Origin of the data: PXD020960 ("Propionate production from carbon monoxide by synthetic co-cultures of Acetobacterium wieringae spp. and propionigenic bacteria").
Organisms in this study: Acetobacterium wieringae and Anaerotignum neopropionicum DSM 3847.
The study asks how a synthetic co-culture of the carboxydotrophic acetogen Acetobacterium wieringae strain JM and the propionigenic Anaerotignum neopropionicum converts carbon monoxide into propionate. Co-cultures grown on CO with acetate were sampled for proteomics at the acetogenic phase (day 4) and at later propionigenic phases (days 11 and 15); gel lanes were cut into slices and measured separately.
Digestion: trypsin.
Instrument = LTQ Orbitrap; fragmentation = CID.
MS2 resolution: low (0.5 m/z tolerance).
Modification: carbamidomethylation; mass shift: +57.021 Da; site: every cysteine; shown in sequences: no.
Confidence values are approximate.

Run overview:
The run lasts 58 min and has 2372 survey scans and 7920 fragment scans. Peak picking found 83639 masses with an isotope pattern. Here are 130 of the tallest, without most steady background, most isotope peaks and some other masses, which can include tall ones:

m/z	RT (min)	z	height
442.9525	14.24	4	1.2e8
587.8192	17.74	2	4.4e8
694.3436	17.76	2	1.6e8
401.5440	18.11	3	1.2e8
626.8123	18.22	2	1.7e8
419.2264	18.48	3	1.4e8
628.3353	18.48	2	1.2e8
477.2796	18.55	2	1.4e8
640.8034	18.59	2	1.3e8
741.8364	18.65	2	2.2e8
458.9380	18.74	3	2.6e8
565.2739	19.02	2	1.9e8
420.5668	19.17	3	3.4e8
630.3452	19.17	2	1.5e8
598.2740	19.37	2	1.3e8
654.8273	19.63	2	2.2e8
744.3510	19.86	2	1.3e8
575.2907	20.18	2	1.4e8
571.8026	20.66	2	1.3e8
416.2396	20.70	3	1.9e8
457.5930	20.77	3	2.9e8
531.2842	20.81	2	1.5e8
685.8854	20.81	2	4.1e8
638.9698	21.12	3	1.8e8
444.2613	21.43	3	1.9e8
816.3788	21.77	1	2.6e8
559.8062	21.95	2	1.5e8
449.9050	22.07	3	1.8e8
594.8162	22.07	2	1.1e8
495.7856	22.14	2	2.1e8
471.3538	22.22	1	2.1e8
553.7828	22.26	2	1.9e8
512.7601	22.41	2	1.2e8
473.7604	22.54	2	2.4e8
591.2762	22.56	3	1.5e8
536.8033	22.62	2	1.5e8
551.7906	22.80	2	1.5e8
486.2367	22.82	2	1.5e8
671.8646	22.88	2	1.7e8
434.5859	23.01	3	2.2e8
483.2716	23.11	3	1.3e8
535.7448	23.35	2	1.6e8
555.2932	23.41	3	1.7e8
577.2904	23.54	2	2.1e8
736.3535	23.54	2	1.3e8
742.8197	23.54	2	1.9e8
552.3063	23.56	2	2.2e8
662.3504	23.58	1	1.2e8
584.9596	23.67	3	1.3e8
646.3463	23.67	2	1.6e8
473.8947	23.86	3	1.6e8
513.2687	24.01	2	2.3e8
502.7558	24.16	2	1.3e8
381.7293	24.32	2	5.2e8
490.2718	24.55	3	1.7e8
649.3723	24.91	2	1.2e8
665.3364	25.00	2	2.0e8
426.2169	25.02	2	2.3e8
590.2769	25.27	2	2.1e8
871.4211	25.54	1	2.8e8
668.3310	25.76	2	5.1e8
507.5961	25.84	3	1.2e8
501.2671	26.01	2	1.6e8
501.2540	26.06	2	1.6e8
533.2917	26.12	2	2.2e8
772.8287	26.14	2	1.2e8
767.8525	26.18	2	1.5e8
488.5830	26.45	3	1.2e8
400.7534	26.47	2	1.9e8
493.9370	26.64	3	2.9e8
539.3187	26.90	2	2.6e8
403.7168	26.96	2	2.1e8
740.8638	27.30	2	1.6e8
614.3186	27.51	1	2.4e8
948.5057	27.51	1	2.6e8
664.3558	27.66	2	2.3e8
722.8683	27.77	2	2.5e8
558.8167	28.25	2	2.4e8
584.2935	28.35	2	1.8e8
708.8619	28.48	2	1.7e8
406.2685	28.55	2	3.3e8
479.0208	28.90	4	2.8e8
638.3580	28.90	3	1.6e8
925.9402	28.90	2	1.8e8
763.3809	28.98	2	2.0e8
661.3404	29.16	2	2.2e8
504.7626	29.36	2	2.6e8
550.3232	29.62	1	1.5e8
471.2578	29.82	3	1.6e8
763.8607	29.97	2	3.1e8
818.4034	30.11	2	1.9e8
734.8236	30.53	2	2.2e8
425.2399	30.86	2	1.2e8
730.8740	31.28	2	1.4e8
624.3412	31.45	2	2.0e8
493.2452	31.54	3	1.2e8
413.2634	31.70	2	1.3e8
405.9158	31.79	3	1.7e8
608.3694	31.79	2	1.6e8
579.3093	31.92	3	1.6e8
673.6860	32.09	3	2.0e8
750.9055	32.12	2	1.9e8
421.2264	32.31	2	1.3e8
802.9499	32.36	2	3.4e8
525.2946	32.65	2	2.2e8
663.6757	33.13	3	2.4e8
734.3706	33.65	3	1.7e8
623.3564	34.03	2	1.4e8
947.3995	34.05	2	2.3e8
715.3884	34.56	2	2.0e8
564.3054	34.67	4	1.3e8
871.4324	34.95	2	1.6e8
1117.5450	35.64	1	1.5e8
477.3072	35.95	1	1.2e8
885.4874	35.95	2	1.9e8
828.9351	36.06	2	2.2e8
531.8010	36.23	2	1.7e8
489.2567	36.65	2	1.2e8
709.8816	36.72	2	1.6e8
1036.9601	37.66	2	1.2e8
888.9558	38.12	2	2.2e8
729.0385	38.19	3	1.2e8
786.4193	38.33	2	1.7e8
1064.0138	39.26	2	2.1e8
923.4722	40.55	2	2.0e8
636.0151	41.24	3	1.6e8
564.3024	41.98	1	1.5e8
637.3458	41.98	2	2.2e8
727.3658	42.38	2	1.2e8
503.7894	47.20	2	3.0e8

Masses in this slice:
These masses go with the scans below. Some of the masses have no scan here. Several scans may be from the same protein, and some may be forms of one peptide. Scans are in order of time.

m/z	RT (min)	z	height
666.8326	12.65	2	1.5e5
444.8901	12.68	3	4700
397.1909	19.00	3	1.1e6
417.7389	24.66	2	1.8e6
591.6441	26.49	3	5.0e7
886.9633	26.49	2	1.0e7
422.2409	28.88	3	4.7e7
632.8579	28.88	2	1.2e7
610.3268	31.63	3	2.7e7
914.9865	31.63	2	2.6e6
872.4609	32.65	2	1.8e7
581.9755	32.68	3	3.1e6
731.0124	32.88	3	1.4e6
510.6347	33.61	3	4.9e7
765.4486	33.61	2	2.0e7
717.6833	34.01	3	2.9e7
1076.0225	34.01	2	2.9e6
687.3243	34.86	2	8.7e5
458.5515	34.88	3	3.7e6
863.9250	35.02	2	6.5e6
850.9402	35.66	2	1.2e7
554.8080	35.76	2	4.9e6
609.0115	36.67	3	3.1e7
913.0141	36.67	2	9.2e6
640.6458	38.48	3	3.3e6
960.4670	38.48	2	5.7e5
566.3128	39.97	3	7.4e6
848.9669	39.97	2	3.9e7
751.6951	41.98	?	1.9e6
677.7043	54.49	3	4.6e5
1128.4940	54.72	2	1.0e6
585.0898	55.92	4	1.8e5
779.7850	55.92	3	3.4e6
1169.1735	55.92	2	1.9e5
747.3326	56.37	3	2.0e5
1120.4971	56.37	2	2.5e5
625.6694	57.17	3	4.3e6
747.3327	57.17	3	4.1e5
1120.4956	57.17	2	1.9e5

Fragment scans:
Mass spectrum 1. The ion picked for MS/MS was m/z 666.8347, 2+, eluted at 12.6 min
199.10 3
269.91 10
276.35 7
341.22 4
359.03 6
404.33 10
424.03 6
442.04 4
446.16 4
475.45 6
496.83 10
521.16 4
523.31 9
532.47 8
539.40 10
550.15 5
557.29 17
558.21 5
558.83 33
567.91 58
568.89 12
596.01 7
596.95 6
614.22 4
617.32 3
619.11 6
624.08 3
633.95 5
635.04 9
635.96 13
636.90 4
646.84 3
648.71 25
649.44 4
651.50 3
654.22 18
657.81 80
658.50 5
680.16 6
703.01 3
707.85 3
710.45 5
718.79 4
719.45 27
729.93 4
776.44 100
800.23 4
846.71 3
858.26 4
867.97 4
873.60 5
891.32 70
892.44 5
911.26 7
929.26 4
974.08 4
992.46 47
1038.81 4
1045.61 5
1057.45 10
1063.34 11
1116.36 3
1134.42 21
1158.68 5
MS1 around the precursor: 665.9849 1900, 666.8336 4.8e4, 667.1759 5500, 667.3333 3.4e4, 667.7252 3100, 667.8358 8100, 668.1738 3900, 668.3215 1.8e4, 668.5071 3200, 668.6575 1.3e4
Explained peaks:
y7: 776.44
precursor-18^2: 657.81
y8: 891.32
y11^2: 567.91
y9: 992.46
y11-18^2: 558.83
y6: 719.45
y11: 1134.42
b6: 557.29
y10: 1063.34
y3: 404.33
b11: 1057.45
y9^2: 496.83
b3: 269.91
b6-18: 539.40
y10-18^2: 523.31
y2: 276.35
y4: 475.45
y10-18: 1045.61
b12: 1158.68
b6 iso1: 558.21
y8 iso1: 892.44
b7: 614.22
b9: 858.26
y8^2: 446.16
b4: 341.22
y12^2: 617.32
b2: 199.10
Proposed peptide: VVAATDGPM[Oxidation]AQTR
Estimated confidence: very high
Competing matches: none found
Source protein: Elongation factor Tu (tuf, A0A136WDQ3, Anaerotignum neopropionicum)

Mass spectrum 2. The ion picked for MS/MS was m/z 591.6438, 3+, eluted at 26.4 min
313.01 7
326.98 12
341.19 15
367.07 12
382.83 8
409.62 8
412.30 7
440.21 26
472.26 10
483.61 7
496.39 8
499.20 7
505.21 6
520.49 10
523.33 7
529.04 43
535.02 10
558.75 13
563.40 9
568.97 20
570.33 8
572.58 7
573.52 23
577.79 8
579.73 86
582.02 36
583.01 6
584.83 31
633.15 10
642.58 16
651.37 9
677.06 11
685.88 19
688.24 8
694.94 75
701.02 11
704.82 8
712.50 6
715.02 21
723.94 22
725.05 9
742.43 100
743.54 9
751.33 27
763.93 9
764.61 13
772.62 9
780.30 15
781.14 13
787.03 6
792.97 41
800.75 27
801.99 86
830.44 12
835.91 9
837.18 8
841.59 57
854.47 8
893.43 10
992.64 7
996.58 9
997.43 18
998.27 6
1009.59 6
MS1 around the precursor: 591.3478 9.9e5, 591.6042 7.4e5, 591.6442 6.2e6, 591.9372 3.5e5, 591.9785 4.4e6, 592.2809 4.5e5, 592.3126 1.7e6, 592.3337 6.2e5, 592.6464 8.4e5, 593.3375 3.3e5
Explained peaks:
y14^2: 801.99
y12^2: 694.94
b6: 573.52
b12-18^2 or y11-18^2: 642.58
y6: 764.61
y4 or b5: 472.26
y7: 893.43
b12^2 or y11^2: 651.37
y8: 992.64
b10: 1009.59
Proposed peptide: GITISTAHVEYETPVR
Estimated confidence: very high
Competing matches: none found
Source protein: Elongation factor Tu (tuf, A0A136WDQ3, Anaerotignum neopropionicum)

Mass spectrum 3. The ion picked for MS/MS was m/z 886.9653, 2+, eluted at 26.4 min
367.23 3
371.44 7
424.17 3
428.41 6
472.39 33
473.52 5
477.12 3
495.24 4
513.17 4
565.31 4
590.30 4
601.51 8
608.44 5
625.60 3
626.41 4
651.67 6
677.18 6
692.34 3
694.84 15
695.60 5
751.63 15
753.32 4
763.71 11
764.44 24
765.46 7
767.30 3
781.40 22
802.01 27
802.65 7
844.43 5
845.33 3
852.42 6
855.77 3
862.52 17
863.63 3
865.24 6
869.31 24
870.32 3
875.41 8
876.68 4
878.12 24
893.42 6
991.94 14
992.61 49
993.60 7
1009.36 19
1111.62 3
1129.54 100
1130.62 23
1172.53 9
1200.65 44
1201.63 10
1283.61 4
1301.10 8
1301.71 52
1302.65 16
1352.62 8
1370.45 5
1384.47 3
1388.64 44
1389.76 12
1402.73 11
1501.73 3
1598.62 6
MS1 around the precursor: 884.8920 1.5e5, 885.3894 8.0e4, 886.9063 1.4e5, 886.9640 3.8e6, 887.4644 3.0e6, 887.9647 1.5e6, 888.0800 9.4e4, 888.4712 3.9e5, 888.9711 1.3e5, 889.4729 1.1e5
Same neutral mass as scan 2, in a different charge state and at about the same time. Shared peaks include scan 2's b10, y6, y7, y8, y12^2 and y14^2.
Explained peaks:
y9: 1129.54
y11: 1301.71
y8: 992.61
y10: 1200.65
y12: 1388.64
y4 or b5: 472.39
y14^2: 802.01
precursor-18^2: 878.12
y6: 764.44
y9 iso1: 1130.62
b8: 781.40
b10: 1009.36
b9-18: 862.52
y11 iso1: 1302.65
y13^2: 751.63
y12^2: 694.84
y12 iso1: 1389.76
b13: 1402.73
y10 iso1: 1201.63
b11: 1172.53
y7-18: 875.41
y5: 601.51
y6 iso1: 765.46
y8 iso1: 993.60
y3: 371.44
y7: 893.42
b7-18: 626.41
y9^2: 565.31
b9-18 iso1: 863.63
y13: 1501.73
b4-18: 367.23
y9-18: 1111.62
Proposed peptide: GITISTAHVEYETPVR
Estimated confidence: very high
Competing matches: none found
Source protein: Elongation factor Tu (tuf, A0A136WDQ3, Anaerotignum neopropionicum)

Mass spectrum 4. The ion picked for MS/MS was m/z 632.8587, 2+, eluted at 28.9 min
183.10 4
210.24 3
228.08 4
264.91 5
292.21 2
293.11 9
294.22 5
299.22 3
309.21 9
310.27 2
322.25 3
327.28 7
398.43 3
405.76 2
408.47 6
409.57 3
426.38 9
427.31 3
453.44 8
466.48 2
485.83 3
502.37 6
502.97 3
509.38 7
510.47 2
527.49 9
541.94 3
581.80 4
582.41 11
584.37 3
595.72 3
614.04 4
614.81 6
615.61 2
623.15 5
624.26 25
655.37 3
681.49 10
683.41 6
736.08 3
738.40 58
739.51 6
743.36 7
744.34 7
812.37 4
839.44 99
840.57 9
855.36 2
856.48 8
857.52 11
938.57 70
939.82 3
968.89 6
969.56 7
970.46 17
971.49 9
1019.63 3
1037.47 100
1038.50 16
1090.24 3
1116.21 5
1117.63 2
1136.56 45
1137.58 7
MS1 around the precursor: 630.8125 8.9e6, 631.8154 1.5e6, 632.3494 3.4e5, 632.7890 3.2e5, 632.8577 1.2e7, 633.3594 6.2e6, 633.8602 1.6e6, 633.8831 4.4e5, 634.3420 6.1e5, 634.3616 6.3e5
Explained peaks:
y9: 1037.47
y7: 839.44
y8: 938.57
y6: 738.40
y10: 1136.56
precursor-18^2: 624.26
y9 iso1: 1038.50
y4: 582.41
y5: 681.49
b4: 426.38
b3-18: 309.21
b6^2: 293.11
b5: 527.49
y7 iso1: 840.57
y3: 453.44
b3: 327.28
y10 iso1: 1137.58
b5-18: 509.38
b4-18: 408.47
b7: 683.41
y6 iso1: 739.51
b4 iso1: 427.31
y2: 322.25
b6: 584.37
y9-18: 1019.63
b2-18: 210.24
a3: 299.22
a4: 398.43
Proposed peptide: KVVVTGVEMFR
Estimated confidence: very high
Competing matches: none found
Source protein: Elongation factor Tu (tuf, A0A136WDQ3, Anaerotignum neopropionicum)

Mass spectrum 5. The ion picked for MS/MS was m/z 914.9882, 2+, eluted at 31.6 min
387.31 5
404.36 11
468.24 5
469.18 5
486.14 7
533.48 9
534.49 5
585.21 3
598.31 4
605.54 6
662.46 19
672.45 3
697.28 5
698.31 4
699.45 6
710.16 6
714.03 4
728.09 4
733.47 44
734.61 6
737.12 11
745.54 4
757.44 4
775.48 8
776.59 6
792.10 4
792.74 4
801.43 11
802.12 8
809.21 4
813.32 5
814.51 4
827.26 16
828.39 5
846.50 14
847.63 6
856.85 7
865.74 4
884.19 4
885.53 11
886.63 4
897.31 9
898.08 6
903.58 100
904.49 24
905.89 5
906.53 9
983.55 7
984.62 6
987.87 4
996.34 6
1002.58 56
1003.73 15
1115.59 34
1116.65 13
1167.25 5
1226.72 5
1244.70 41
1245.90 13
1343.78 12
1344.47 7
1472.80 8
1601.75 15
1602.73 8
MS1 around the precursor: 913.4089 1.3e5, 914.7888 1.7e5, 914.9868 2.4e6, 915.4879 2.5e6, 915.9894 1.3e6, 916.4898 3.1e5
Explained peaks:
y8: 903.58
y9: 1002.58
y6: 733.47
y11: 1244.70
y10: 1115.59
y8 iso1: 904.49
y5: 662.46
b7: 827.26
y14: 1601.75
y9 iso1: 1003.73
y7: 846.50
y10 iso1: 1116.65
y11 iso1: 1245.90
y12: 1343.78
y13^2: 737.12
y14^2: 801.43
y3: 404.36
y8-18: 885.53
y4: 533.48
y14 iso1: 1602.73
y13: 1472.80
b4: 486.14
b9: 983.55
y7 iso1: 847.63
y6 iso1: 734.61
b4-18: 468.24
y11-18: 1226.72
y3-17: 387.31
b6-17: 697.28
b5: 585.21
y12^2: 672.45
Proposed peptide: VQEEVEIVGLAEETRK
Estimated confidence: very high
Competing matches: none found
Source protein: Elongation factor Tu (tuf, A0A136WDQ3, Anaerotignum neopropionicum)

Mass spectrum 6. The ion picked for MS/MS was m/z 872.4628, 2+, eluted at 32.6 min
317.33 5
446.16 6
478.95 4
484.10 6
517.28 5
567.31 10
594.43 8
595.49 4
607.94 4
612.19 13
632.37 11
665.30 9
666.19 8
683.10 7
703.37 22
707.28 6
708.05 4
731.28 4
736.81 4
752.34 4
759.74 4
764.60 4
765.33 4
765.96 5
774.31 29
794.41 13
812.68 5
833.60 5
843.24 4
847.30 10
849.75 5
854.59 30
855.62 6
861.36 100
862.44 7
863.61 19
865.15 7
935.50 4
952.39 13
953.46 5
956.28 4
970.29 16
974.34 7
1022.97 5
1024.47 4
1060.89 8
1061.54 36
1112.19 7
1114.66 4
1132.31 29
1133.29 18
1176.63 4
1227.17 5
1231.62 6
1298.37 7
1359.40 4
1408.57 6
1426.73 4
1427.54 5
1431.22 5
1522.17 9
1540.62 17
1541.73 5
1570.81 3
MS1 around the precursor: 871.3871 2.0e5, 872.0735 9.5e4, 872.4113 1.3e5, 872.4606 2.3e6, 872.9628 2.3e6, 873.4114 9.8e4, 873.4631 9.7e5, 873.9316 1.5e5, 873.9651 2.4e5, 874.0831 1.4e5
Explained peaks:
y9: 861.36
y11: 1061.54
y12: 1132.31
y8: 774.31
y7: 703.37
precursor-18^2: 863.61
y12 iso1: 1133.29
b16: 1540.62
b10: 970.29
b10-18: 952.39
b6: 612.19
y6: 632.37
b7-18: 665.30
y10: 974.34
y9 iso1: 862.44
b7: 683.10
b14: 1298.37
y13: 1231.62
y4: 446.16
b15: 1427.54
b16 iso1: 1541.73
y5: 517.28
b8-18: 752.34
b11-17: 1024.47
y10-18: 956.28
y9-18: 843.24
Proposed peptide: EAIAQVASISAADAEIGK
Estimated confidence: very high
Competing matches: none found
Source protein: Chaperonin GroEL (groL, A0A1F2PEH1, Acetobacterium wieringae)

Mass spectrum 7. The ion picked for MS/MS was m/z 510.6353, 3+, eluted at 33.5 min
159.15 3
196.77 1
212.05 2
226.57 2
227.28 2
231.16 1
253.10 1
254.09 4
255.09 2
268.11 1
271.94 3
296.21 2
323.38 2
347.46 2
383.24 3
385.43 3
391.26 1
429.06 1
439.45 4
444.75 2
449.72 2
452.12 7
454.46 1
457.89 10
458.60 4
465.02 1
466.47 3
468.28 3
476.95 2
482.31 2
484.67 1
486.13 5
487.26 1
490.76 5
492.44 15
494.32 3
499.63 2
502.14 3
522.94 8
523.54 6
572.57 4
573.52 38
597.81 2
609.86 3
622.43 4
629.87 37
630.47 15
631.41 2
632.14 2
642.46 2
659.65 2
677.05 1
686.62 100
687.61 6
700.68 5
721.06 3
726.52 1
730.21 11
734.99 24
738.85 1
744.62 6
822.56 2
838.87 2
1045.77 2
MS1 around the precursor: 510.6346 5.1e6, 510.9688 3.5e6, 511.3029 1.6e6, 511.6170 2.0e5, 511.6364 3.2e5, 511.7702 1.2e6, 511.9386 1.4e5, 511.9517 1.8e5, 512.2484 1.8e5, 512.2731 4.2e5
Explained peaks:
y13^2: 686.62
y11^2: 573.52
y12^2: 629.87
y14^2: 730.21
y13^3: 457.89
y10^2: 522.94
b5: 486.13
b10-18^2: 490.76
b3-18: 254.09
b2: 159.15
y9^2: 494.32
b5-18: 468.28
b7: 642.46
b5 iso1: 487.26
Proposed peptide: ASLITGVDKLANTVK
Estimated confidence: very high
Competing matches: none found
Source protein: Chaperonin GroEL (groL, A0A1F2PEH1, Acetobacterium wieringae)

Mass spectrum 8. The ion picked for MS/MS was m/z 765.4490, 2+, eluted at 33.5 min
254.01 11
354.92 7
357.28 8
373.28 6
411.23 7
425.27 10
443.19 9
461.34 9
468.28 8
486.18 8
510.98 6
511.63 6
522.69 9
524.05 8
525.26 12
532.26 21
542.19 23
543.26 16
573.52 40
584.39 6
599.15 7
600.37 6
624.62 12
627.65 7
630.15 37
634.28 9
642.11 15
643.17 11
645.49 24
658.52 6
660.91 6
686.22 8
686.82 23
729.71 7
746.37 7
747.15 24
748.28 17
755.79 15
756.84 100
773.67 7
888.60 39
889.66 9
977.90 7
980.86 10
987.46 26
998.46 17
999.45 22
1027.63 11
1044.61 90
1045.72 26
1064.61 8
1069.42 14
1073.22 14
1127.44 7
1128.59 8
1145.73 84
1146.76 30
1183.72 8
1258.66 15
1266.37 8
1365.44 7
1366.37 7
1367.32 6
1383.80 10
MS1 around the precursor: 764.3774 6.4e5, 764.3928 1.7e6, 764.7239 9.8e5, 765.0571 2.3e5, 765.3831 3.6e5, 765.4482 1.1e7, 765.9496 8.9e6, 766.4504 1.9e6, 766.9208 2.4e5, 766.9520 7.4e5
The same neutral mass as scan 7, at another charge and at about the same time. Shared peaks include scan 7's b5, y10^2, y11^2 and y12^2.
Explained peaks:
y10: 1044.61
y11: 1145.73
y11^2: 573.52
y8: 888.60
y12^2: 630.15
y11 iso1: 1146.76
y9: 987.46
y10 iso1: 1045.72
y6: 645.49
y5: 532.26
b10: 998.46
y12: 1258.66
b11: 1069.42
b6-18: 525.26
b3-18: 254.01
b14: 1383.80
y10^2: 522.69
y4: 461.34
y4-18 or b9^2: 443.19
y8 iso1: 889.66
b5: 486.18
b5-18: 468.28
y11-17: 1128.59
a4: 357.28
b12: 1183.72
Proposed peptide: ASLITGVDKLANTVK
Estimated confidence: very high
Competing matches: none found
Source protein: Chaperonin GroEL (groL, A0A1F2PEH1, Acetobacterium wieringae)

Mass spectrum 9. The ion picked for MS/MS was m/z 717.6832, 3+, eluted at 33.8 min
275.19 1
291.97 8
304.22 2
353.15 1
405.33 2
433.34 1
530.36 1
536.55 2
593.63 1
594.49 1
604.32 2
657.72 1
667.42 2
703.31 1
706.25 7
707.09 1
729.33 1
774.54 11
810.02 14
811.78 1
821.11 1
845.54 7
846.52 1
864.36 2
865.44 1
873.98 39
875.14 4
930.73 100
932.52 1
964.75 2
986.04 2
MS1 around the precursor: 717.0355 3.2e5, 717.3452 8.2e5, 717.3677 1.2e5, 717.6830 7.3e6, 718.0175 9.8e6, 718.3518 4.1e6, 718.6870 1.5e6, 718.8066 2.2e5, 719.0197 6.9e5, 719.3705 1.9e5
Explained peaks:
y17^2: 930.73
y16^2: 873.98
y14^2: 810.02
y13^2: 774.54
b2: 291.97
y15^2: 845.54
b3: 405.33
y11^2: 667.42
Proposed peptide: YQLGAAVDFDNIDKAPEER
Estimated confidence: very high
Competing matches: none found
Source protein: Elongation factor Tu (tuf, A0A136WDQ3, Anaerotignum neopropionicum)

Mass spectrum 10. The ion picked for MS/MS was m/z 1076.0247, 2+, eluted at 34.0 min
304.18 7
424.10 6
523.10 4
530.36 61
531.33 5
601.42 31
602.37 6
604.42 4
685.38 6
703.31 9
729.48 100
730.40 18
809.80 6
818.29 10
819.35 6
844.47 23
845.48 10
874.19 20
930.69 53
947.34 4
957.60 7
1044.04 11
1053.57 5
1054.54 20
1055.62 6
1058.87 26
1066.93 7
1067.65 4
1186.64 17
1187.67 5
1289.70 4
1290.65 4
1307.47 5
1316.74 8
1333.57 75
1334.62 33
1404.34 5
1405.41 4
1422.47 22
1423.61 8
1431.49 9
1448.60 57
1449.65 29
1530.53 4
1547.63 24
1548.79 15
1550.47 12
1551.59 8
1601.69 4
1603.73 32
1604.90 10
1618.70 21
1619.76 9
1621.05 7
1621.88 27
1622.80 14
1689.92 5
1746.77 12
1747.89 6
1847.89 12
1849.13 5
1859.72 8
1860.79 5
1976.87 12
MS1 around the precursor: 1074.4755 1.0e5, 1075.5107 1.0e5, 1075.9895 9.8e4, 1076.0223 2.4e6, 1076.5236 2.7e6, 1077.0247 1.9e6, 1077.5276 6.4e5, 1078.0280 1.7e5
Same neutral mass as scan 9, at another charge and at about the same time. Recurring here: that scan's y14^2, y16^2 and y17^2.
Explained peaks:
y6: 729.48
y11: 1333.57
y4: 530.36
y12: 1448.60
y17^2: 930.69
y11 iso1: 1334.62
b15-18: 1603.73
y5: 601.42
y12 iso1: 1449.65
b15: 1621.88
y13: 1547.63
y7: 844.47
b13: 1422.47
y14: 1618.70
y16^2: 874.19
y9-17: 1054.54
y6 iso1: 730.40
y10: 1186.64
y13 iso1: 1548.79
b15 iso1: 1622.80
b14: 1550.47
y16: 1746.77
b18: 1976.87
b17: 1847.89
y7 iso1: 845.48
b8: 818.29
b15-18 iso1: 1604.90
y14 iso1: 1619.76
b7: 703.31
y12-17: 1431.49
b13 iso1: 1423.61
b14 iso1: 1551.59
y17: 1859.72
y8: 957.60
y2: 304.18
precursor-18^2: 1066.93
y14^2: 809.80
b8 iso1: 819.35
b7-18: 685.38
y5 iso1: 602.37
y9-17 iso1: 1055.62
y16 iso1: 1747.89
y4 iso1: 531.33
y15: 1689.92
y10 iso1: 1187.67
y9-18: 1053.57
b12: 1307.47
y17 iso1: 1860.79
b12-18: 1289.70
y13-17: 1530.53
y14-17: 1601.69
b9-18: 947.34
b6: 604.42
Proposed peptide: YQLGAAVDFDNIDKAPEER
Estimated confidence: very high
Competing matches: none found
Source protein: Elongation factor Tu (tuf, A0A136WDQ3, Anaerotignum neopropionicum)

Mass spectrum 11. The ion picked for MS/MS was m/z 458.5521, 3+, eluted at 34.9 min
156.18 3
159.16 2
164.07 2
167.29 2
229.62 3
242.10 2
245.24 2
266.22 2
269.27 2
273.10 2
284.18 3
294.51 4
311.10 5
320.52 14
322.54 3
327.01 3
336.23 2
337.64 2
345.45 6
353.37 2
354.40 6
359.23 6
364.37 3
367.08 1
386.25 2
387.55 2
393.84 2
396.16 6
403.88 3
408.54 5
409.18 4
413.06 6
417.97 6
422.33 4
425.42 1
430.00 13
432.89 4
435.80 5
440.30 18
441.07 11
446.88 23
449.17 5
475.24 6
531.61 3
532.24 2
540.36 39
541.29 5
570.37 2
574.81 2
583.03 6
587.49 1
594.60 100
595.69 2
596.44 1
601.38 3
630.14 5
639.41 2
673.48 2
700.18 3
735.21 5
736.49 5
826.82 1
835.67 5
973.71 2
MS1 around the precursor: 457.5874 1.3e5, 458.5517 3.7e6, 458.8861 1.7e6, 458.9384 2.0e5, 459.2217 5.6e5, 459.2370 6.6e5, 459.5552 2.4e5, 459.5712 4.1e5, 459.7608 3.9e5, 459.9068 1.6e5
Explained peaks:
y10^2: 594.60
y4: 540.36
y5^2: 320.52
b9^2: 475.24
b7: 735.21
y4 iso1: 541.29
y5: 639.41
Proposed peptide: DASKGEFVDMFK
Estimated confidence: very high
Competing matches: none found
Source protein: Chaperonin GroEL (groL, A0A1F2PEH1, Acetobacterium wieringae)

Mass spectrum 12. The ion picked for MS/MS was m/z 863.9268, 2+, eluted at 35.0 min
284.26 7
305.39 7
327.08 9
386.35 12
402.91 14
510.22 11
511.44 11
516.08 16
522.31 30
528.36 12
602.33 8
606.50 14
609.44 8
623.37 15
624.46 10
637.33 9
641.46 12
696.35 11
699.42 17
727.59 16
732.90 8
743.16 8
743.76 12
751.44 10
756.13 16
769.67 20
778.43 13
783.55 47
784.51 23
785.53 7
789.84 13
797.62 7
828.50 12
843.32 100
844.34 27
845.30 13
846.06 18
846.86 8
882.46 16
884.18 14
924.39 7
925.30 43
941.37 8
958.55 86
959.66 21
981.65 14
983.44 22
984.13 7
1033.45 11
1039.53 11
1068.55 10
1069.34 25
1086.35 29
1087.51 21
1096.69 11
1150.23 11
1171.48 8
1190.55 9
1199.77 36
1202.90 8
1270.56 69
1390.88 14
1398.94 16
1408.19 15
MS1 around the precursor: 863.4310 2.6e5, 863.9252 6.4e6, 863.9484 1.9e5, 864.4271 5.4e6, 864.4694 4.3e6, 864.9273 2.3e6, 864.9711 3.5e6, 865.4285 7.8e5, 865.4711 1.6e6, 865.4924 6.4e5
Explained peaks:
y8: 843.32
y9: 958.55
y12: 1270.56
y11: 1199.77
y10: 1086.35
y8 iso1: 844.34
y9 iso1: 959.66
y10 iso1: 1087.51
y13: 1398.94
b7-18: 623.37
b10: 981.65
b7: 641.46
b6: 528.36
b6-18: 510.22
b11: 1068.55
b8-18: 751.44
y5: 602.33
y9-17: 941.37
Proposed peptide: GSALQALQDPSGPWGDK
Estimated confidence: very high
Competing matches: none found
Source protein: Elongation factor Tu (tuf, A0A136WDQ3, Anaerotignum neopropionicum)

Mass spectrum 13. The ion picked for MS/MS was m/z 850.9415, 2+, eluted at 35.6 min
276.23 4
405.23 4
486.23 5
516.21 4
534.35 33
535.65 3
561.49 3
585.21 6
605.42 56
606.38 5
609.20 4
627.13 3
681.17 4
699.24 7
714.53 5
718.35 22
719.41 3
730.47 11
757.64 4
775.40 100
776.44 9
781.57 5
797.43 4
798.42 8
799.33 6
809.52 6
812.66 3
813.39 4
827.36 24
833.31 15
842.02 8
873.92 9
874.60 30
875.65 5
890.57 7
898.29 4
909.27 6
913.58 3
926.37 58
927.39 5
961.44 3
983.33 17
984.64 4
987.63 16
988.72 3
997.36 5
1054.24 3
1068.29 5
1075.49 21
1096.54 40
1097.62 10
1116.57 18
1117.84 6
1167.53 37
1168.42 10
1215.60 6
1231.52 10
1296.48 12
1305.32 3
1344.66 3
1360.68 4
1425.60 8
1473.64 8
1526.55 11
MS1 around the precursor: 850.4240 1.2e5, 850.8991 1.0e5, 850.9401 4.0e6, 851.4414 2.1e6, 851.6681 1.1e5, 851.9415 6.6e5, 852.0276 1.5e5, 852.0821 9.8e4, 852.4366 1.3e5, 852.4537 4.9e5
Relative to scan 5, this peptide measures about 128.09 Da lighter. The peaks in common include that scan's b4, b5, b7 and b9. Shifted by that mass: scan 5's y3 to 276.23 (y2 here), y4 to 405.23 (y3 here), y5 to 534.35 (y4 here), y6 to 605.42 (y5 here), y7 to 718.35 (y6 here).
Explained peaks:
y7: 775.40
b8: 926.37
y5: 605.42
b10: 1096.54
b11: 1167.53
y4: 534.35
y8: 874.60
b7: 827.36
y6: 718.35
y10: 1116.57
b9: 983.33
y9: 987.63
b12: 1296.48
b14: 1526.55
b11 iso1: 1168.42
b10 iso1: 1097.62
y7 iso1: 776.44
y13: 1473.64
b13: 1425.60
precursor-18^2: 842.02
b7-18: 809.52
b8-17: 909.27
y11: 1215.60
b5: 585.21
b8 iso1: 927.39
y8 iso1: 875.65
y5 iso1: 606.38
b4: 486.23
y4-18: 516.21
y2: 276.23
y3: 405.23
y6 iso1: 719.41
y9 iso1: 988.72
y12: 1344.66
Proposed peptide: VQEEVEIVGLAEETR
Estimated confidence: very high
Competing matches: none found
Source protein: Elongation factor Tu (tuf, A0A136WDQ3, Anaerotignum neopropionicum)

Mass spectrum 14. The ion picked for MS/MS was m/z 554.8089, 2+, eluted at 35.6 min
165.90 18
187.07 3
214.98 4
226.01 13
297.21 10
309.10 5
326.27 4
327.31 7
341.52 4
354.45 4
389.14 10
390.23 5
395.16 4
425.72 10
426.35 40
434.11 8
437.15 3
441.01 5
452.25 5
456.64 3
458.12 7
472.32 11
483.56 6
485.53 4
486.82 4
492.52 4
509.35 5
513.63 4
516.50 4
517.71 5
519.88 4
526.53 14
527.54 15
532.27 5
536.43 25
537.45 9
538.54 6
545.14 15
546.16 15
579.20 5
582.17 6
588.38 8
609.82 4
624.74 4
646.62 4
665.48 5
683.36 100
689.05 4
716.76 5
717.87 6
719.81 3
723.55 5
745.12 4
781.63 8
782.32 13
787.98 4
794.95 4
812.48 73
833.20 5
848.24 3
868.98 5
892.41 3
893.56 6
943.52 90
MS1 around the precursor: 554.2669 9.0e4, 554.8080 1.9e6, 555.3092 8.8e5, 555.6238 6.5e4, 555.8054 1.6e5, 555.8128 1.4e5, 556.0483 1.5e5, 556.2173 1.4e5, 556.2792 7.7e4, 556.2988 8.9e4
Against scan 4, the neutral mass is about 156.10 Da lighter. The peaks in common include that scan's b3, b4 and b5. Shifted by that mass: scan 4's y2 to 165.90 (y1 here), y3 to 297.21 (y2 here), y6 to 582.17 (y5 here), y7 to 683.36 (y6 here), y8 to 782.32 (y7 here).
Explained peaks:
y6: 683.36
b9: 943.52
b8: 812.48
b4: 426.35
y1: 165.90
precursor-18^2: 546.16
b5: 527.54
y7: 782.32
b9^2: 472.32
y2: 297.21
b3: 327.31
y5: 582.17
b5-18: 509.35
b3-18: 309.10
Proposed peptide: KVVVTGVEMF
Estimated confidence: very high
Competing matches: none found
Source protein: Elongation factor Tu (tuf, A0A136WDQ3, Anaerotignum neopropionicum)

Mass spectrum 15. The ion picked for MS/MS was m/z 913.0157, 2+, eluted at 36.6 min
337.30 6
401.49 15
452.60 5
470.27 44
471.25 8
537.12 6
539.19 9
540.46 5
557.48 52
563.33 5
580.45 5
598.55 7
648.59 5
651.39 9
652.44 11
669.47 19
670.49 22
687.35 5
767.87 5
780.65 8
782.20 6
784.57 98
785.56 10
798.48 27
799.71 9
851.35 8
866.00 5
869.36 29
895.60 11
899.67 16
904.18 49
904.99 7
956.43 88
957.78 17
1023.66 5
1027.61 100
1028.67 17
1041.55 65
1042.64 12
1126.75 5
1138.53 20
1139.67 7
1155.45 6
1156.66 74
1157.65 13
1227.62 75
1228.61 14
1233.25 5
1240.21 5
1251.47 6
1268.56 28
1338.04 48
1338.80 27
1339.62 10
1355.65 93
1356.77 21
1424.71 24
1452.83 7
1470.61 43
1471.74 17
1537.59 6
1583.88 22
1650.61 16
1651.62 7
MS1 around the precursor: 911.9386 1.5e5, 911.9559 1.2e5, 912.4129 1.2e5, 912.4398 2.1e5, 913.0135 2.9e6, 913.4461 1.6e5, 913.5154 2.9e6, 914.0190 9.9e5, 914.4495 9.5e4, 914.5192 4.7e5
Explained peaks:
y10: 1027.61
y7: 784.57
y13: 1355.65
y9: 956.43
y12: 1227.62
y11: 1156.66
b10: 1041.55
y5: 557.48
precursor-18^2: 904.18
b4: 470.27
y14: 1470.61
b8: 869.36
b12: 1268.56
b7: 798.48
b14: 1424.71
y15: 1583.88
y6: 670.49
y13 iso1: 1356.77
b11-17: 1138.53
b6: 669.47
y10 iso1: 1028.67
y14 iso1: 1471.74
y8: 899.67
y3: 401.49
y12 iso1: 1228.61
y11 iso1: 1157.65
b10 iso1: 1042.64
b6-17 or y6-18: 652.44
y7 iso1: 785.56
b6-18: 651.39
b4 iso1: 471.25
b8-18: 851.35
b5: 598.55
y14-18: 1452.83
b3-18: 337.30
b11: 1155.45
b5-18: 580.45
b10-18: 1023.66
y5-17: 540.46
Proposed peptide: KLLDQAEAGDNIGVLLR
Estimated confidence: very high
Competing matches: none found
Source protein: Elongation factor Tu (tuf, A0A136WDQ3, Anaerotignum neopropionicum)

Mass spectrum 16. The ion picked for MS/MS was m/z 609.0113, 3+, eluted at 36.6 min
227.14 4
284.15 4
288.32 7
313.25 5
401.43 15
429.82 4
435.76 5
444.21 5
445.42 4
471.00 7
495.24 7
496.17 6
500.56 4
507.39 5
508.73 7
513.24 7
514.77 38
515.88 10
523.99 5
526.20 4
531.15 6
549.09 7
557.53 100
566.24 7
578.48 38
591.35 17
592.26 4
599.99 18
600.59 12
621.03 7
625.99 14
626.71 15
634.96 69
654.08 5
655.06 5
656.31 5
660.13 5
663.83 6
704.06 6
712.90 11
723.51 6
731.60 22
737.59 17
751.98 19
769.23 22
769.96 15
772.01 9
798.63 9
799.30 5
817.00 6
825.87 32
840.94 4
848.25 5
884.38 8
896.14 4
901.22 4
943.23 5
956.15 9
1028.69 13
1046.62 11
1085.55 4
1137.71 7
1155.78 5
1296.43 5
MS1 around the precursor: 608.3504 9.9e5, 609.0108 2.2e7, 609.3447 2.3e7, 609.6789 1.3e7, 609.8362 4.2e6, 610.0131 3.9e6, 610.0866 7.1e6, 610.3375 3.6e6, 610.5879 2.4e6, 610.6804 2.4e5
The same neutral mass as scan 15, in a different charge state and at about the same time. Recurring here: that scan's b7, b11, y3 and y5.
Explained peaks:
y5: 557.53
b12^2: 634.96
b11^2: 578.48
y10^2: 514.77
b16^2: 825.87
y3: 401.43
b12-18^2: 625.99
b14^2: 712.90
b7: 798.63
y2: 288.32
b11-18: 1137.71
b14-18^2: 704.06
b11: 1155.78
y4: 500.56
Proposed peptide: KLLDQAEAGDNIGVLLR
Estimated confidence: very high
Competing matches: none found
Source protein: Elongation factor Tu (tuf, A0A136WDQ3, Anaerotignum neopropionicum)

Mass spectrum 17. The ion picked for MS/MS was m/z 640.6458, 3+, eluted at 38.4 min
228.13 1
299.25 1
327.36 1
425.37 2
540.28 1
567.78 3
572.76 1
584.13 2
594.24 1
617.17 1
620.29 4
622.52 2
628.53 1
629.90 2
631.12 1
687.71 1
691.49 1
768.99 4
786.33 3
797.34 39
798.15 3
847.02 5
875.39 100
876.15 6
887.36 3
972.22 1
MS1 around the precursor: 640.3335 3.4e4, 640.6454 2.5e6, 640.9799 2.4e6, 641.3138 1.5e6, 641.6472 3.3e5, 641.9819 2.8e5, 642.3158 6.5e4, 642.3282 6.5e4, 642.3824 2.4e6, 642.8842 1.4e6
Explained peaks:
y16^2: 875.39
y14^2: 797.34
y15^2: 847.02
y13^2: 768.99
b12^2: 567.78
y6: 786.33
b17^2: 887.36
y16^3: 584.13
Proposed peptide: AVGVGYDASKGEFVDMFK
Estimated confidence: very high
Competing matches: none found
Source protein: Chaperonin GroEL (groL, A0A1F2PEH1, Acetobacterium wieringae)

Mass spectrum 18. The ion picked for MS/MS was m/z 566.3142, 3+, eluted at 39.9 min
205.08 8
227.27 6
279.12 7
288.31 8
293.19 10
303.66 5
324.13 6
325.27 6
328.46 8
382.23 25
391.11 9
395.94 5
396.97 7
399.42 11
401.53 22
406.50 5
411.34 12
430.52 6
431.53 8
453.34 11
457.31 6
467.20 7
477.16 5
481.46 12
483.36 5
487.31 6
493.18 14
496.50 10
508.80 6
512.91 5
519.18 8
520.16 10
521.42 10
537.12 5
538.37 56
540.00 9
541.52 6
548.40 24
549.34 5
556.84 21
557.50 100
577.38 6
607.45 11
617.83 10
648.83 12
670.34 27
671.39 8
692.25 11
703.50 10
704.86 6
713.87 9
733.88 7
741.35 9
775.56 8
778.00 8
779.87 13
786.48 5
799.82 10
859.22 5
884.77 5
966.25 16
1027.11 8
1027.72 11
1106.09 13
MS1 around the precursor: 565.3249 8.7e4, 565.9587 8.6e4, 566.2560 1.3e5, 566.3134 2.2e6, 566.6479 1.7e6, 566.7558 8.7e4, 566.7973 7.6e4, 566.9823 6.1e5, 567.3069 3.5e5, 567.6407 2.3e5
Compared with scan 16, this peptide measures about 128.09 Da lighter. Recurring here: that scan's y2, y3 and y5. Shifted by that mass, divided by the ion's charge: scan 16's b14^2 to 648.83 (b13^2 here).
Explained peaks:
y5: 557.50
b6 or y6: 670.34
y3: 401.53
b13^2: 648.83
y10 or b10: 1027.72
b4-17: 453.34
b7: 741.35
y2: 288.31
b2: 227.27
b9^2: 457.31
b5: 541.52
y4-17: 483.36
Proposed peptide: LLDQAEAGDNIGVLLR
Estimated confidence: very high
Competing matches: none found
Source protein: Elongation factor Tu (tuf, A0A136WDQ3, Anaerotignum neopropionicum)

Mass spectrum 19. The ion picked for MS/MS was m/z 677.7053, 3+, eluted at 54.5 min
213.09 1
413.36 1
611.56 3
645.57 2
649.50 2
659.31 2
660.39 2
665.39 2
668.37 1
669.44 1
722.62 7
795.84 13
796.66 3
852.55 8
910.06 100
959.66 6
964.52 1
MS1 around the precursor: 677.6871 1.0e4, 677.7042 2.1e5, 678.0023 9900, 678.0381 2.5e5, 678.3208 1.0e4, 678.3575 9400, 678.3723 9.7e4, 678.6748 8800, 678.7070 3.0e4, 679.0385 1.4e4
Explained peaks:
y15^2: 910.06
y13^2: 795.84
y14^2: 852.55
y12^2: 722.62
y16^2: 959.66
y5: 611.56
Proposed peptide: IVDLFNEIEAYIPNPKR
Estimated confidence: high
Competing matches: none found
Source protein: Elongation factor Tu (tuf, A0A136WDQ3, Anaerotignum neopropionicum)

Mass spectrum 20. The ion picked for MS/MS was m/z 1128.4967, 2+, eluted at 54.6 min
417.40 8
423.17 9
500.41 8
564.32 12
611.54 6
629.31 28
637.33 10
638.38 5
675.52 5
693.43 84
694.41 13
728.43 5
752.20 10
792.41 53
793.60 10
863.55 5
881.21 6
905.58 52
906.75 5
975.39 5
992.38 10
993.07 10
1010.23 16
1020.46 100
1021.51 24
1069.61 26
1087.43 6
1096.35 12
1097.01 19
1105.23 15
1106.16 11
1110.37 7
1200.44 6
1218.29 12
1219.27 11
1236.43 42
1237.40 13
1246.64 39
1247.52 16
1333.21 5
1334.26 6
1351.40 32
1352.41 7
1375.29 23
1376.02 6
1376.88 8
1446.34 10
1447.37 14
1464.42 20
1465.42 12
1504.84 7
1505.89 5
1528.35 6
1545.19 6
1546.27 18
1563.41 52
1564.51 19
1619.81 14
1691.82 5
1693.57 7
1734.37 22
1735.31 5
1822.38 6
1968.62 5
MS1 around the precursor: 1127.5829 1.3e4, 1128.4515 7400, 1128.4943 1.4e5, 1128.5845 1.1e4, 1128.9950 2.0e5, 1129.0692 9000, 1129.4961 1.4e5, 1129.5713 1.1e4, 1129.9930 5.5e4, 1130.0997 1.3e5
Explained peaks:
y8: 1020.46
y5: 693.43
y6: 792.41
b13: 1563.41
y7: 905.58
b10: 1236.43
y10: 1246.64
b11: 1351.40
y8 iso1: 1021.51
b12: 1464.42
b13 iso1: 1564.51
y10 iso1: 1247.52
b8: 1010.23
b9-18: 1105.23
y13: 1619.81
b10 iso1: 1237.40
y5 iso1: 694.41
b10-18: 1218.29
y4: 564.32
b12 iso1: 1465.42
b9-18 iso1: 1106.16
b10-18 iso1: 1219.27
b8-18: 992.38
b12-18: 1446.34
y6 iso1: 793.60
b6: 752.20
b5: 637.33
b3: 423.17
y3: 417.40
y12: 1504.84
b11 iso1: 1352.41
b7: 881.21
y7 iso1: 906.75
b16: 1968.62
y12 iso1: 1505.89
b5 iso1: 638.38
Proposed peptide: CDM[Oxidation]VDDEELLDLVEM[Oxidation]EIR
Estimated confidence: very high
Competing matches: none found
Source protein: Elongation factor Tu (tuf, A0A136WDQ3, Anaerotignum neopropionicum)

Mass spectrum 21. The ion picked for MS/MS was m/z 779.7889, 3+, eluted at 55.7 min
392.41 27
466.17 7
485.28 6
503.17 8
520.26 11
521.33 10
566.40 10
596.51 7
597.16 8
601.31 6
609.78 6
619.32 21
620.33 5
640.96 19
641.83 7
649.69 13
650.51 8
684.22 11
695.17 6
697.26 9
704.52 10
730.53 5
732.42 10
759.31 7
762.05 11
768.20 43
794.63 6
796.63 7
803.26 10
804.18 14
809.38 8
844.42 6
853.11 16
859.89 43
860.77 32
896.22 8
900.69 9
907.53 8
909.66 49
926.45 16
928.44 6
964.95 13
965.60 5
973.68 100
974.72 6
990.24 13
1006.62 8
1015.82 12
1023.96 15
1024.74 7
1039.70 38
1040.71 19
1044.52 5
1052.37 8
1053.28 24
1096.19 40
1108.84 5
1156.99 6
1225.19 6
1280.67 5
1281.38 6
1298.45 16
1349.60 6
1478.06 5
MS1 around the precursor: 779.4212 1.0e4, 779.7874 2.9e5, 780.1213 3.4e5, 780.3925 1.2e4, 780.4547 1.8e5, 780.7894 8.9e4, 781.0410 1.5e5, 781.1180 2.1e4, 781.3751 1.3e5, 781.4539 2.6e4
Explained peaks:
b17^2: 973.68
b16^2: 909.66
b15^2: 859.89
b20^2: 1096.19
b9: 1039.70
y4: 392.41
y6: 619.32
y12-18^2: 640.96
b9 iso1: 1040.71
b8: 926.45
b18^2: 1023.96
b17-18^2 or b17-17^2: 964.95
y12^2: 649.69
b6: 684.22
y5: 520.26
y7: 732.42
b14^2: 803.26
b16-18^2: 900.69
y5-17: 503.17
b14-18^2: 794.63
y12-18: 1280.67
b13-18^2: 730.53
y6 iso1: 620.33
Proposed peptide: KISNIQEILPVLEQIVQTGSK
Estimated confidence: very high
Competing matches: none found
Source protein: Chaperonin GroEL (groL, A0A1F2PEH1, Acetobacterium wieringae)

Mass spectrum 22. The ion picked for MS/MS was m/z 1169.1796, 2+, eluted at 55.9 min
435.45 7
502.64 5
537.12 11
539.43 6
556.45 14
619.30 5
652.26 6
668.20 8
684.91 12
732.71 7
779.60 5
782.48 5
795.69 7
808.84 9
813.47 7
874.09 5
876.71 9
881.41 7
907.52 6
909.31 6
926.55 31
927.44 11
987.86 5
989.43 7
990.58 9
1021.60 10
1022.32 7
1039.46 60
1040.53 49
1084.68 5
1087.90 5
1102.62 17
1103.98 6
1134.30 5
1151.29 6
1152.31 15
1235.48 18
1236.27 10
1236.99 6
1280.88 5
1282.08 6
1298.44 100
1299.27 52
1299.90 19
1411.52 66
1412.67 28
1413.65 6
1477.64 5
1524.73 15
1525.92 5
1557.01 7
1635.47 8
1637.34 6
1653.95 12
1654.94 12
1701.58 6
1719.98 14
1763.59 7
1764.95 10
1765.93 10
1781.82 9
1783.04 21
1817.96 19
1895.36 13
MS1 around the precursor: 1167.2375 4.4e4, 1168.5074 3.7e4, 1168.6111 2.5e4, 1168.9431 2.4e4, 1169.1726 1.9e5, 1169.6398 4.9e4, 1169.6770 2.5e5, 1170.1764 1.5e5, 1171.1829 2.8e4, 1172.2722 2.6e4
Same neutral mass as scan 21, at another charge and at about the same time. Recurring here: scan 21's b8, b9 and y6.
Explained peaks:
y12: 1298.44
y13: 1411.52
b9: 1039.46
y12 iso1: 1299.27
b9 iso1: 1040.53
b8: 926.55
y13 iso1: 1412.67
b16: 1817.96
b11: 1235.48
y10: 1102.62
y14: 1524.73
b5: 556.45
y15: 1653.95
y15 iso1: 1654.94
b8 iso1: 927.44
b9-18: 1021.60
y16-17 iso1: 1765.93
y16-17: 1764.95
y16: 1781.82
b9-17: 1022.32
b7: 813.47
y9: 989.43
b8-17: 909.31
y14 iso1: 1525.92
b13: 1477.64
y10-18: 1084.68
y6: 619.30
Proposed peptide: KISNIQEILPVLEQIVQTGSK
Estimated confidence: very high
Competing matches: none found
Source protein: Chaperonin GroEL (groL, A0A1F2PEH1, Acetobacterium wieringae)

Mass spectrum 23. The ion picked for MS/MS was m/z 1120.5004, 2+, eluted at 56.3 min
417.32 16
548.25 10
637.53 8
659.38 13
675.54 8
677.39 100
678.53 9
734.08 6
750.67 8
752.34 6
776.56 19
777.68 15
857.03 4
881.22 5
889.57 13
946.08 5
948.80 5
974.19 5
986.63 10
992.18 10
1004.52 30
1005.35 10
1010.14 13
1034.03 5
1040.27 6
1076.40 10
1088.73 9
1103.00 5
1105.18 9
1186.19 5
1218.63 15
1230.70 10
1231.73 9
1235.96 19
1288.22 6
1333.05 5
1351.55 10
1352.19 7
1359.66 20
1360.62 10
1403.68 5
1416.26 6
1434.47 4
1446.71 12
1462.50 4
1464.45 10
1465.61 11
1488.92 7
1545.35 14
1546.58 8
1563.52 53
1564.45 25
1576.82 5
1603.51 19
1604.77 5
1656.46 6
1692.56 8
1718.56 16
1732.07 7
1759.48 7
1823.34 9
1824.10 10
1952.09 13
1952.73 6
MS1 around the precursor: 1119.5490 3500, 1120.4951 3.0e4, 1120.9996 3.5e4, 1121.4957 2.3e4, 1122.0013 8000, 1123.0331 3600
Against scan 20, the neutral mass is about 15.99 Da lighter. Recurring here: scan 20's b6, b7, b8, b11, b12, b13 and y3. Shifted by that mass: that scan's b16 to 1952.73, y4 to 548.25, y5 to 677.39, y6 to 776.56, y7 to 889.57.
Explained peaks:
y5: 677.39
b13: 1563.52
y8: 1004.52
b13 iso1: 1564.45
y11: 1359.66
y13: 1603.51
y6: 776.56
y14: 1718.56
y3: 417.32
b10-18: 1218.63
y7: 889.57
b8: 1010.14
y5-18: 659.38
b12-18: 1446.71
y8-18: 986.63
y4: 548.25
b8-18: 992.18
y11 iso1: 1360.62
y10: 1230.70
b11: 1351.55
y8 iso1: 1005.35
b12: 1464.45
y5 iso1: 678.53
y10 iso1: 1231.73
b14: 1692.56
y12: 1488.92
b6-18: 734.08
b6: 752.34
b16: 1952.73
b7: 881.22
y16-18^2: 974.19
Proposed peptide: CDM[Oxidation]VDDEELLDLVEMEIR
Estimated confidence: very high
Competing matches: none found
Source protein: Elongation factor Tu (tuf, A0A136WDQ3, Anaerotignum neopropionicum)

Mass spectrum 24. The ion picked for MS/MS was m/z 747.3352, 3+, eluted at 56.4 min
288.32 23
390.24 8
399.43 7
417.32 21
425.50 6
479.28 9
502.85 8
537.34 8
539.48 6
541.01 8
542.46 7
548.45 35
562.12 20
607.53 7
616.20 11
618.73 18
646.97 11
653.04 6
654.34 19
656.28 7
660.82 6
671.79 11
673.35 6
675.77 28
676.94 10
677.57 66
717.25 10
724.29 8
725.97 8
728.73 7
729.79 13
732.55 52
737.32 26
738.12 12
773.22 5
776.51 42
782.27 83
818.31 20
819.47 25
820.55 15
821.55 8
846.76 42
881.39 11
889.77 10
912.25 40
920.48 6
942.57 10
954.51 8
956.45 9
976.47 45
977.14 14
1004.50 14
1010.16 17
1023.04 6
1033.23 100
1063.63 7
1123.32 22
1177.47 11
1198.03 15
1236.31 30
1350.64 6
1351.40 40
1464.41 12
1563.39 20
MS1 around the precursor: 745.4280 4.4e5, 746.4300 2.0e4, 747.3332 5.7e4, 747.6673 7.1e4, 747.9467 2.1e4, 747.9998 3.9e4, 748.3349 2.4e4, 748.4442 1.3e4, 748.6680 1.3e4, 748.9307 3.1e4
The same neutral mass as scan 23, at another charge and at about the same time. Recurring here: that scan's b8, b11, b12, y3, y4, y5, y6 and y8.
Explained peaks:
b17^2: 1033.23
b13^2: 782.27
y5: 677.57
b12^2: 732.55
y6: 776.51
b14^2: 846.76
b11: 1351.40
b15^2: 912.25
y4: 548.45
b10: 1236.31
y2: 288.32
b9: 1123.32
y3: 417.32
b9^2: 562.12
b10^2: 618.73
b8: 1010.16
y8: 1004.50
b16^2: 977.14
b12: 1464.41
y10^2: 616.20
b7: 881.39
y8^2: 502.85
y3-18: 399.43
b13-18^2: 773.22
Proposed peptide: CDM[Oxidation]VDDEELLDLVEMEIR
Estimated confidence: very high
Competing matches: none found
Source protein: Elongation factor Tu (tuf, A0A136WDQ3, Anaerotignum neopropionicum)

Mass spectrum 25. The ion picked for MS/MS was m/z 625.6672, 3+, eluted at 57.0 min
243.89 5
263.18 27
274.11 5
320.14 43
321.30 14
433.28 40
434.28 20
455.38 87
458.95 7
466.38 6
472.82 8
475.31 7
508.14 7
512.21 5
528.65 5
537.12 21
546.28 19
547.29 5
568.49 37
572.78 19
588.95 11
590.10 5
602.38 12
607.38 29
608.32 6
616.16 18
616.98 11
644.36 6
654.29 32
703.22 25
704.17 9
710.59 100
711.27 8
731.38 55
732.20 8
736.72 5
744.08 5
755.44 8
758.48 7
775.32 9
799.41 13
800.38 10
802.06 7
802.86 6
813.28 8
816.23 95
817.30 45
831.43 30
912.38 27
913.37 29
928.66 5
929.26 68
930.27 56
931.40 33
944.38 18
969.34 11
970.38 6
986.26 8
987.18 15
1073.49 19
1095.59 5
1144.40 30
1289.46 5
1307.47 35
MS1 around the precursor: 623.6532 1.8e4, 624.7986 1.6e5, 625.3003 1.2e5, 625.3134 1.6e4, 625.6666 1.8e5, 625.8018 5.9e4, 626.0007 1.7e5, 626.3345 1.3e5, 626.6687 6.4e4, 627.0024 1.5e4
Explained peaks:
b12^2: 710.59
b14^2: 816.23
y4: 455.38
y6: 731.38
y5: 568.49
b11: 1307.47
b11^2: 654.29
b10: 1144.40
b7: 831.43
b9^2: 537.12
b9: 1073.49
b10^2: 572.78
b8: 944.38
b7-18: 813.28
y6 iso1: 732.20
b8^2: 472.82
y11^2: 644.36
y8^2: 466.38
Proposed peptide: IVDLFNEIEAYIPNPK
Estimated confidence: very high
Competing matches: none found
Source protein: Elongation factor Tu (tuf, A0A136WDQ3, Anaerotignum neopropionicum)

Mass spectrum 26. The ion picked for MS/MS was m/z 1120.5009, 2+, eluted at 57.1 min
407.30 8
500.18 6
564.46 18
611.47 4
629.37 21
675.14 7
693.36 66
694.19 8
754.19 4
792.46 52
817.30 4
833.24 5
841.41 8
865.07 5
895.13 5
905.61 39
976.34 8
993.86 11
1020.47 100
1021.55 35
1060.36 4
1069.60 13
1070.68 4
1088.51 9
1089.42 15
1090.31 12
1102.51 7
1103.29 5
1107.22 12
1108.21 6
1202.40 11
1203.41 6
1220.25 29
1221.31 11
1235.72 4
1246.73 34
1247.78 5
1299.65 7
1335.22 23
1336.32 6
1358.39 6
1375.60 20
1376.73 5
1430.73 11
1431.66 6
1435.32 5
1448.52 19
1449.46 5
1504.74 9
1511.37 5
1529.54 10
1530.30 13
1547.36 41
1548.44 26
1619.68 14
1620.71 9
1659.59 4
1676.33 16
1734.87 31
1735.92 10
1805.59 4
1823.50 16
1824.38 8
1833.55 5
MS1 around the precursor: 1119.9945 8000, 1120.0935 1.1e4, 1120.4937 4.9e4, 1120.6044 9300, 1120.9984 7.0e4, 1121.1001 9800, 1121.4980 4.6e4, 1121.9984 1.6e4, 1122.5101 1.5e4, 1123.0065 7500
Relative to scan 20, this peptide measures about 15.99 Da lighter. The peaks in common include that scan's y4, y5, y6, y7, y8, y10, y12 and y13. Shifted by that mass: that scan's b3 to 407.30, b7 to 865.07, b10 to 1220.25, b11 to 1335.22, b12 to 1448.52.
Explained peaks:
y8: 1020.47
y5: 693.36
y6: 792.46
b13: 1547.36
y7: 905.61
y8 iso1: 1021.55
y10: 1246.73
y14: 1734.87
b10: 1220.25
b13 iso1: 1548.44
b11: 1335.22
y11: 1375.60
b12: 1448.52
y4: 564.46
b15: 1823.50
b9-18: 1089.42
y13: 1619.68
b9-18 iso1: 1090.31
b9: 1107.22
b10-18: 1202.40
b10 iso1: 1221.31
b13-18: 1529.54
y14 iso1: 1735.92
y13 iso1: 1620.71
y12: 1504.74
b3: 407.30
y5 iso1: 694.19
b8-18: 976.34
b15 iso1: 1824.38
y5-18: 675.14
b10-18 iso1: 1203.41
b11 iso1: 1336.32
b9 iso1: 1108.21
b7: 865.07
y10 iso1: 1247.78
b12 iso1: 1449.46
y11 iso1: 1376.73
b14-17: 1659.59
b15-18: 1805.59
Proposed peptide: CDMVDDEELLDLVEM[Oxidation]EIR
Estimated confidence: high
Competing matches: none found
Source protein: Elongation factor Tu (tuf, A0A136WDQ3, Anaerotignum neopropionicum)

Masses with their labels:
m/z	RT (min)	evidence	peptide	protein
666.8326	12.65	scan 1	VVAATDGPM[Oxidation]AQTR	tuf
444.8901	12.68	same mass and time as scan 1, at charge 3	VVAATDGPM[Oxidation]AQTR	tuf
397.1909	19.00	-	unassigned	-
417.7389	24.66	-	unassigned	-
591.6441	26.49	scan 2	GITISTAHVEYETPVR	tuf
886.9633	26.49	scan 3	GITISTAHVEYETPVR	tuf
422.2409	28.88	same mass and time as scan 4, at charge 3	KVVVTGVEMFR	tuf
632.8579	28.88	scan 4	KVVVTGVEMFR	tuf
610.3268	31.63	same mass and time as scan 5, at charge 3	VQEEVEIVGLAEETRK	tuf
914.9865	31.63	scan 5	VQEEVEIVGLAEETRK	tuf
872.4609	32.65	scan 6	EAIAQVASISAADAEIGK	groL
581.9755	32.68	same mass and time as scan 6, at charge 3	EAIAQVASISAADAEIGK	groL
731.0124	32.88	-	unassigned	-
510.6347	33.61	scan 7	ASLITGVDKLANTVK	groL
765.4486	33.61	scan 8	ASLITGVDKLANTVK	groL
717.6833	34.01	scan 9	YQLGAAVDFDNIDKAPEER	tuf
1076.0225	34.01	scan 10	YQLGAAVDFDNIDKAPEER	tuf
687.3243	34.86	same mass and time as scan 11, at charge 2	DASKGEFVDMFK	groL
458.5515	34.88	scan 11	DASKGEFVDMFK	groL
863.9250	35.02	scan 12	GSALQALQDPSGPWGDK	tuf
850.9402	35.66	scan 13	VQEEVEIVGLAEETR	tuf
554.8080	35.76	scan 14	KVVVTGVEMF	tuf
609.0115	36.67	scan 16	KLLDQAEAGDNIGVLLR	tuf
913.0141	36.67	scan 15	KLLDQAEAGDNIGVLLR	tuf
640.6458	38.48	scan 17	AVGVGYDASKGEFVDMFK	groL
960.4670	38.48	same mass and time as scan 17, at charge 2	AVGVGYDASKGEFVDMFK	groL
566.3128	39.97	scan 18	LLDQAEAGDNIGVLLR	tuf
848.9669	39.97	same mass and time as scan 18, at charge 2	LLDQAEAGDNIGVLLR	tuf
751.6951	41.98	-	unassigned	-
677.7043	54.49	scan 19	IVDLFNEIEAYIPNPKR	tuf
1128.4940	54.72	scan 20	CDM[Oxidation]VDDEELLDLVEM[Oxidation]EIR	tuf
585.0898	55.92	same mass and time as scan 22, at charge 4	KISNIQEILPVLEQIVQTGSK	groL
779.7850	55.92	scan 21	KISNIQEILPVLEQIVQTGSK	groL
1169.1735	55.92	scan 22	KISNIQEILPVLEQIVQTGSK	groL
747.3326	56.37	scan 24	CDM[Oxidation]VDDEELLDLVEMEIR	tuf
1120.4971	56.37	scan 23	CDM[Oxidation]VDDEELLDLVEMEIR	tuf
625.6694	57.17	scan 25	IVDLFNEIEAYIPNPK	tuf
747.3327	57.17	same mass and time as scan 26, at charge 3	CDMVDDEELLDLVEM[Oxidation]EIR	tuf
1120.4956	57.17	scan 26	CDMVDDEELLDLVEM[Oxidation]EIR	tuf

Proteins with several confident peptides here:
- Scans 1, 2, 3, 4, 5, 9, 10, 12, 13, 14, 15, 16, 18, 19, 20, 23, 24, 25 and 26: 13 peptides of Elongation factor Tu (tuf, A0A136WDQ3, Anaerotignum neopropionicum). These scans cover residues 40-58, 61-76, 106-118, 139-156, 174-207 and 241-283 of its 397 residues.
- Scans 6, 7, 8, 11, 17, 21 and 22: 5 peptides of Chaperonin GroEL (groL, A0A1F2PEH1, Acetobacterium wieringae). These scans cover residues 13-27, 141-158, 224-244 and 472-489 of its 543 residues.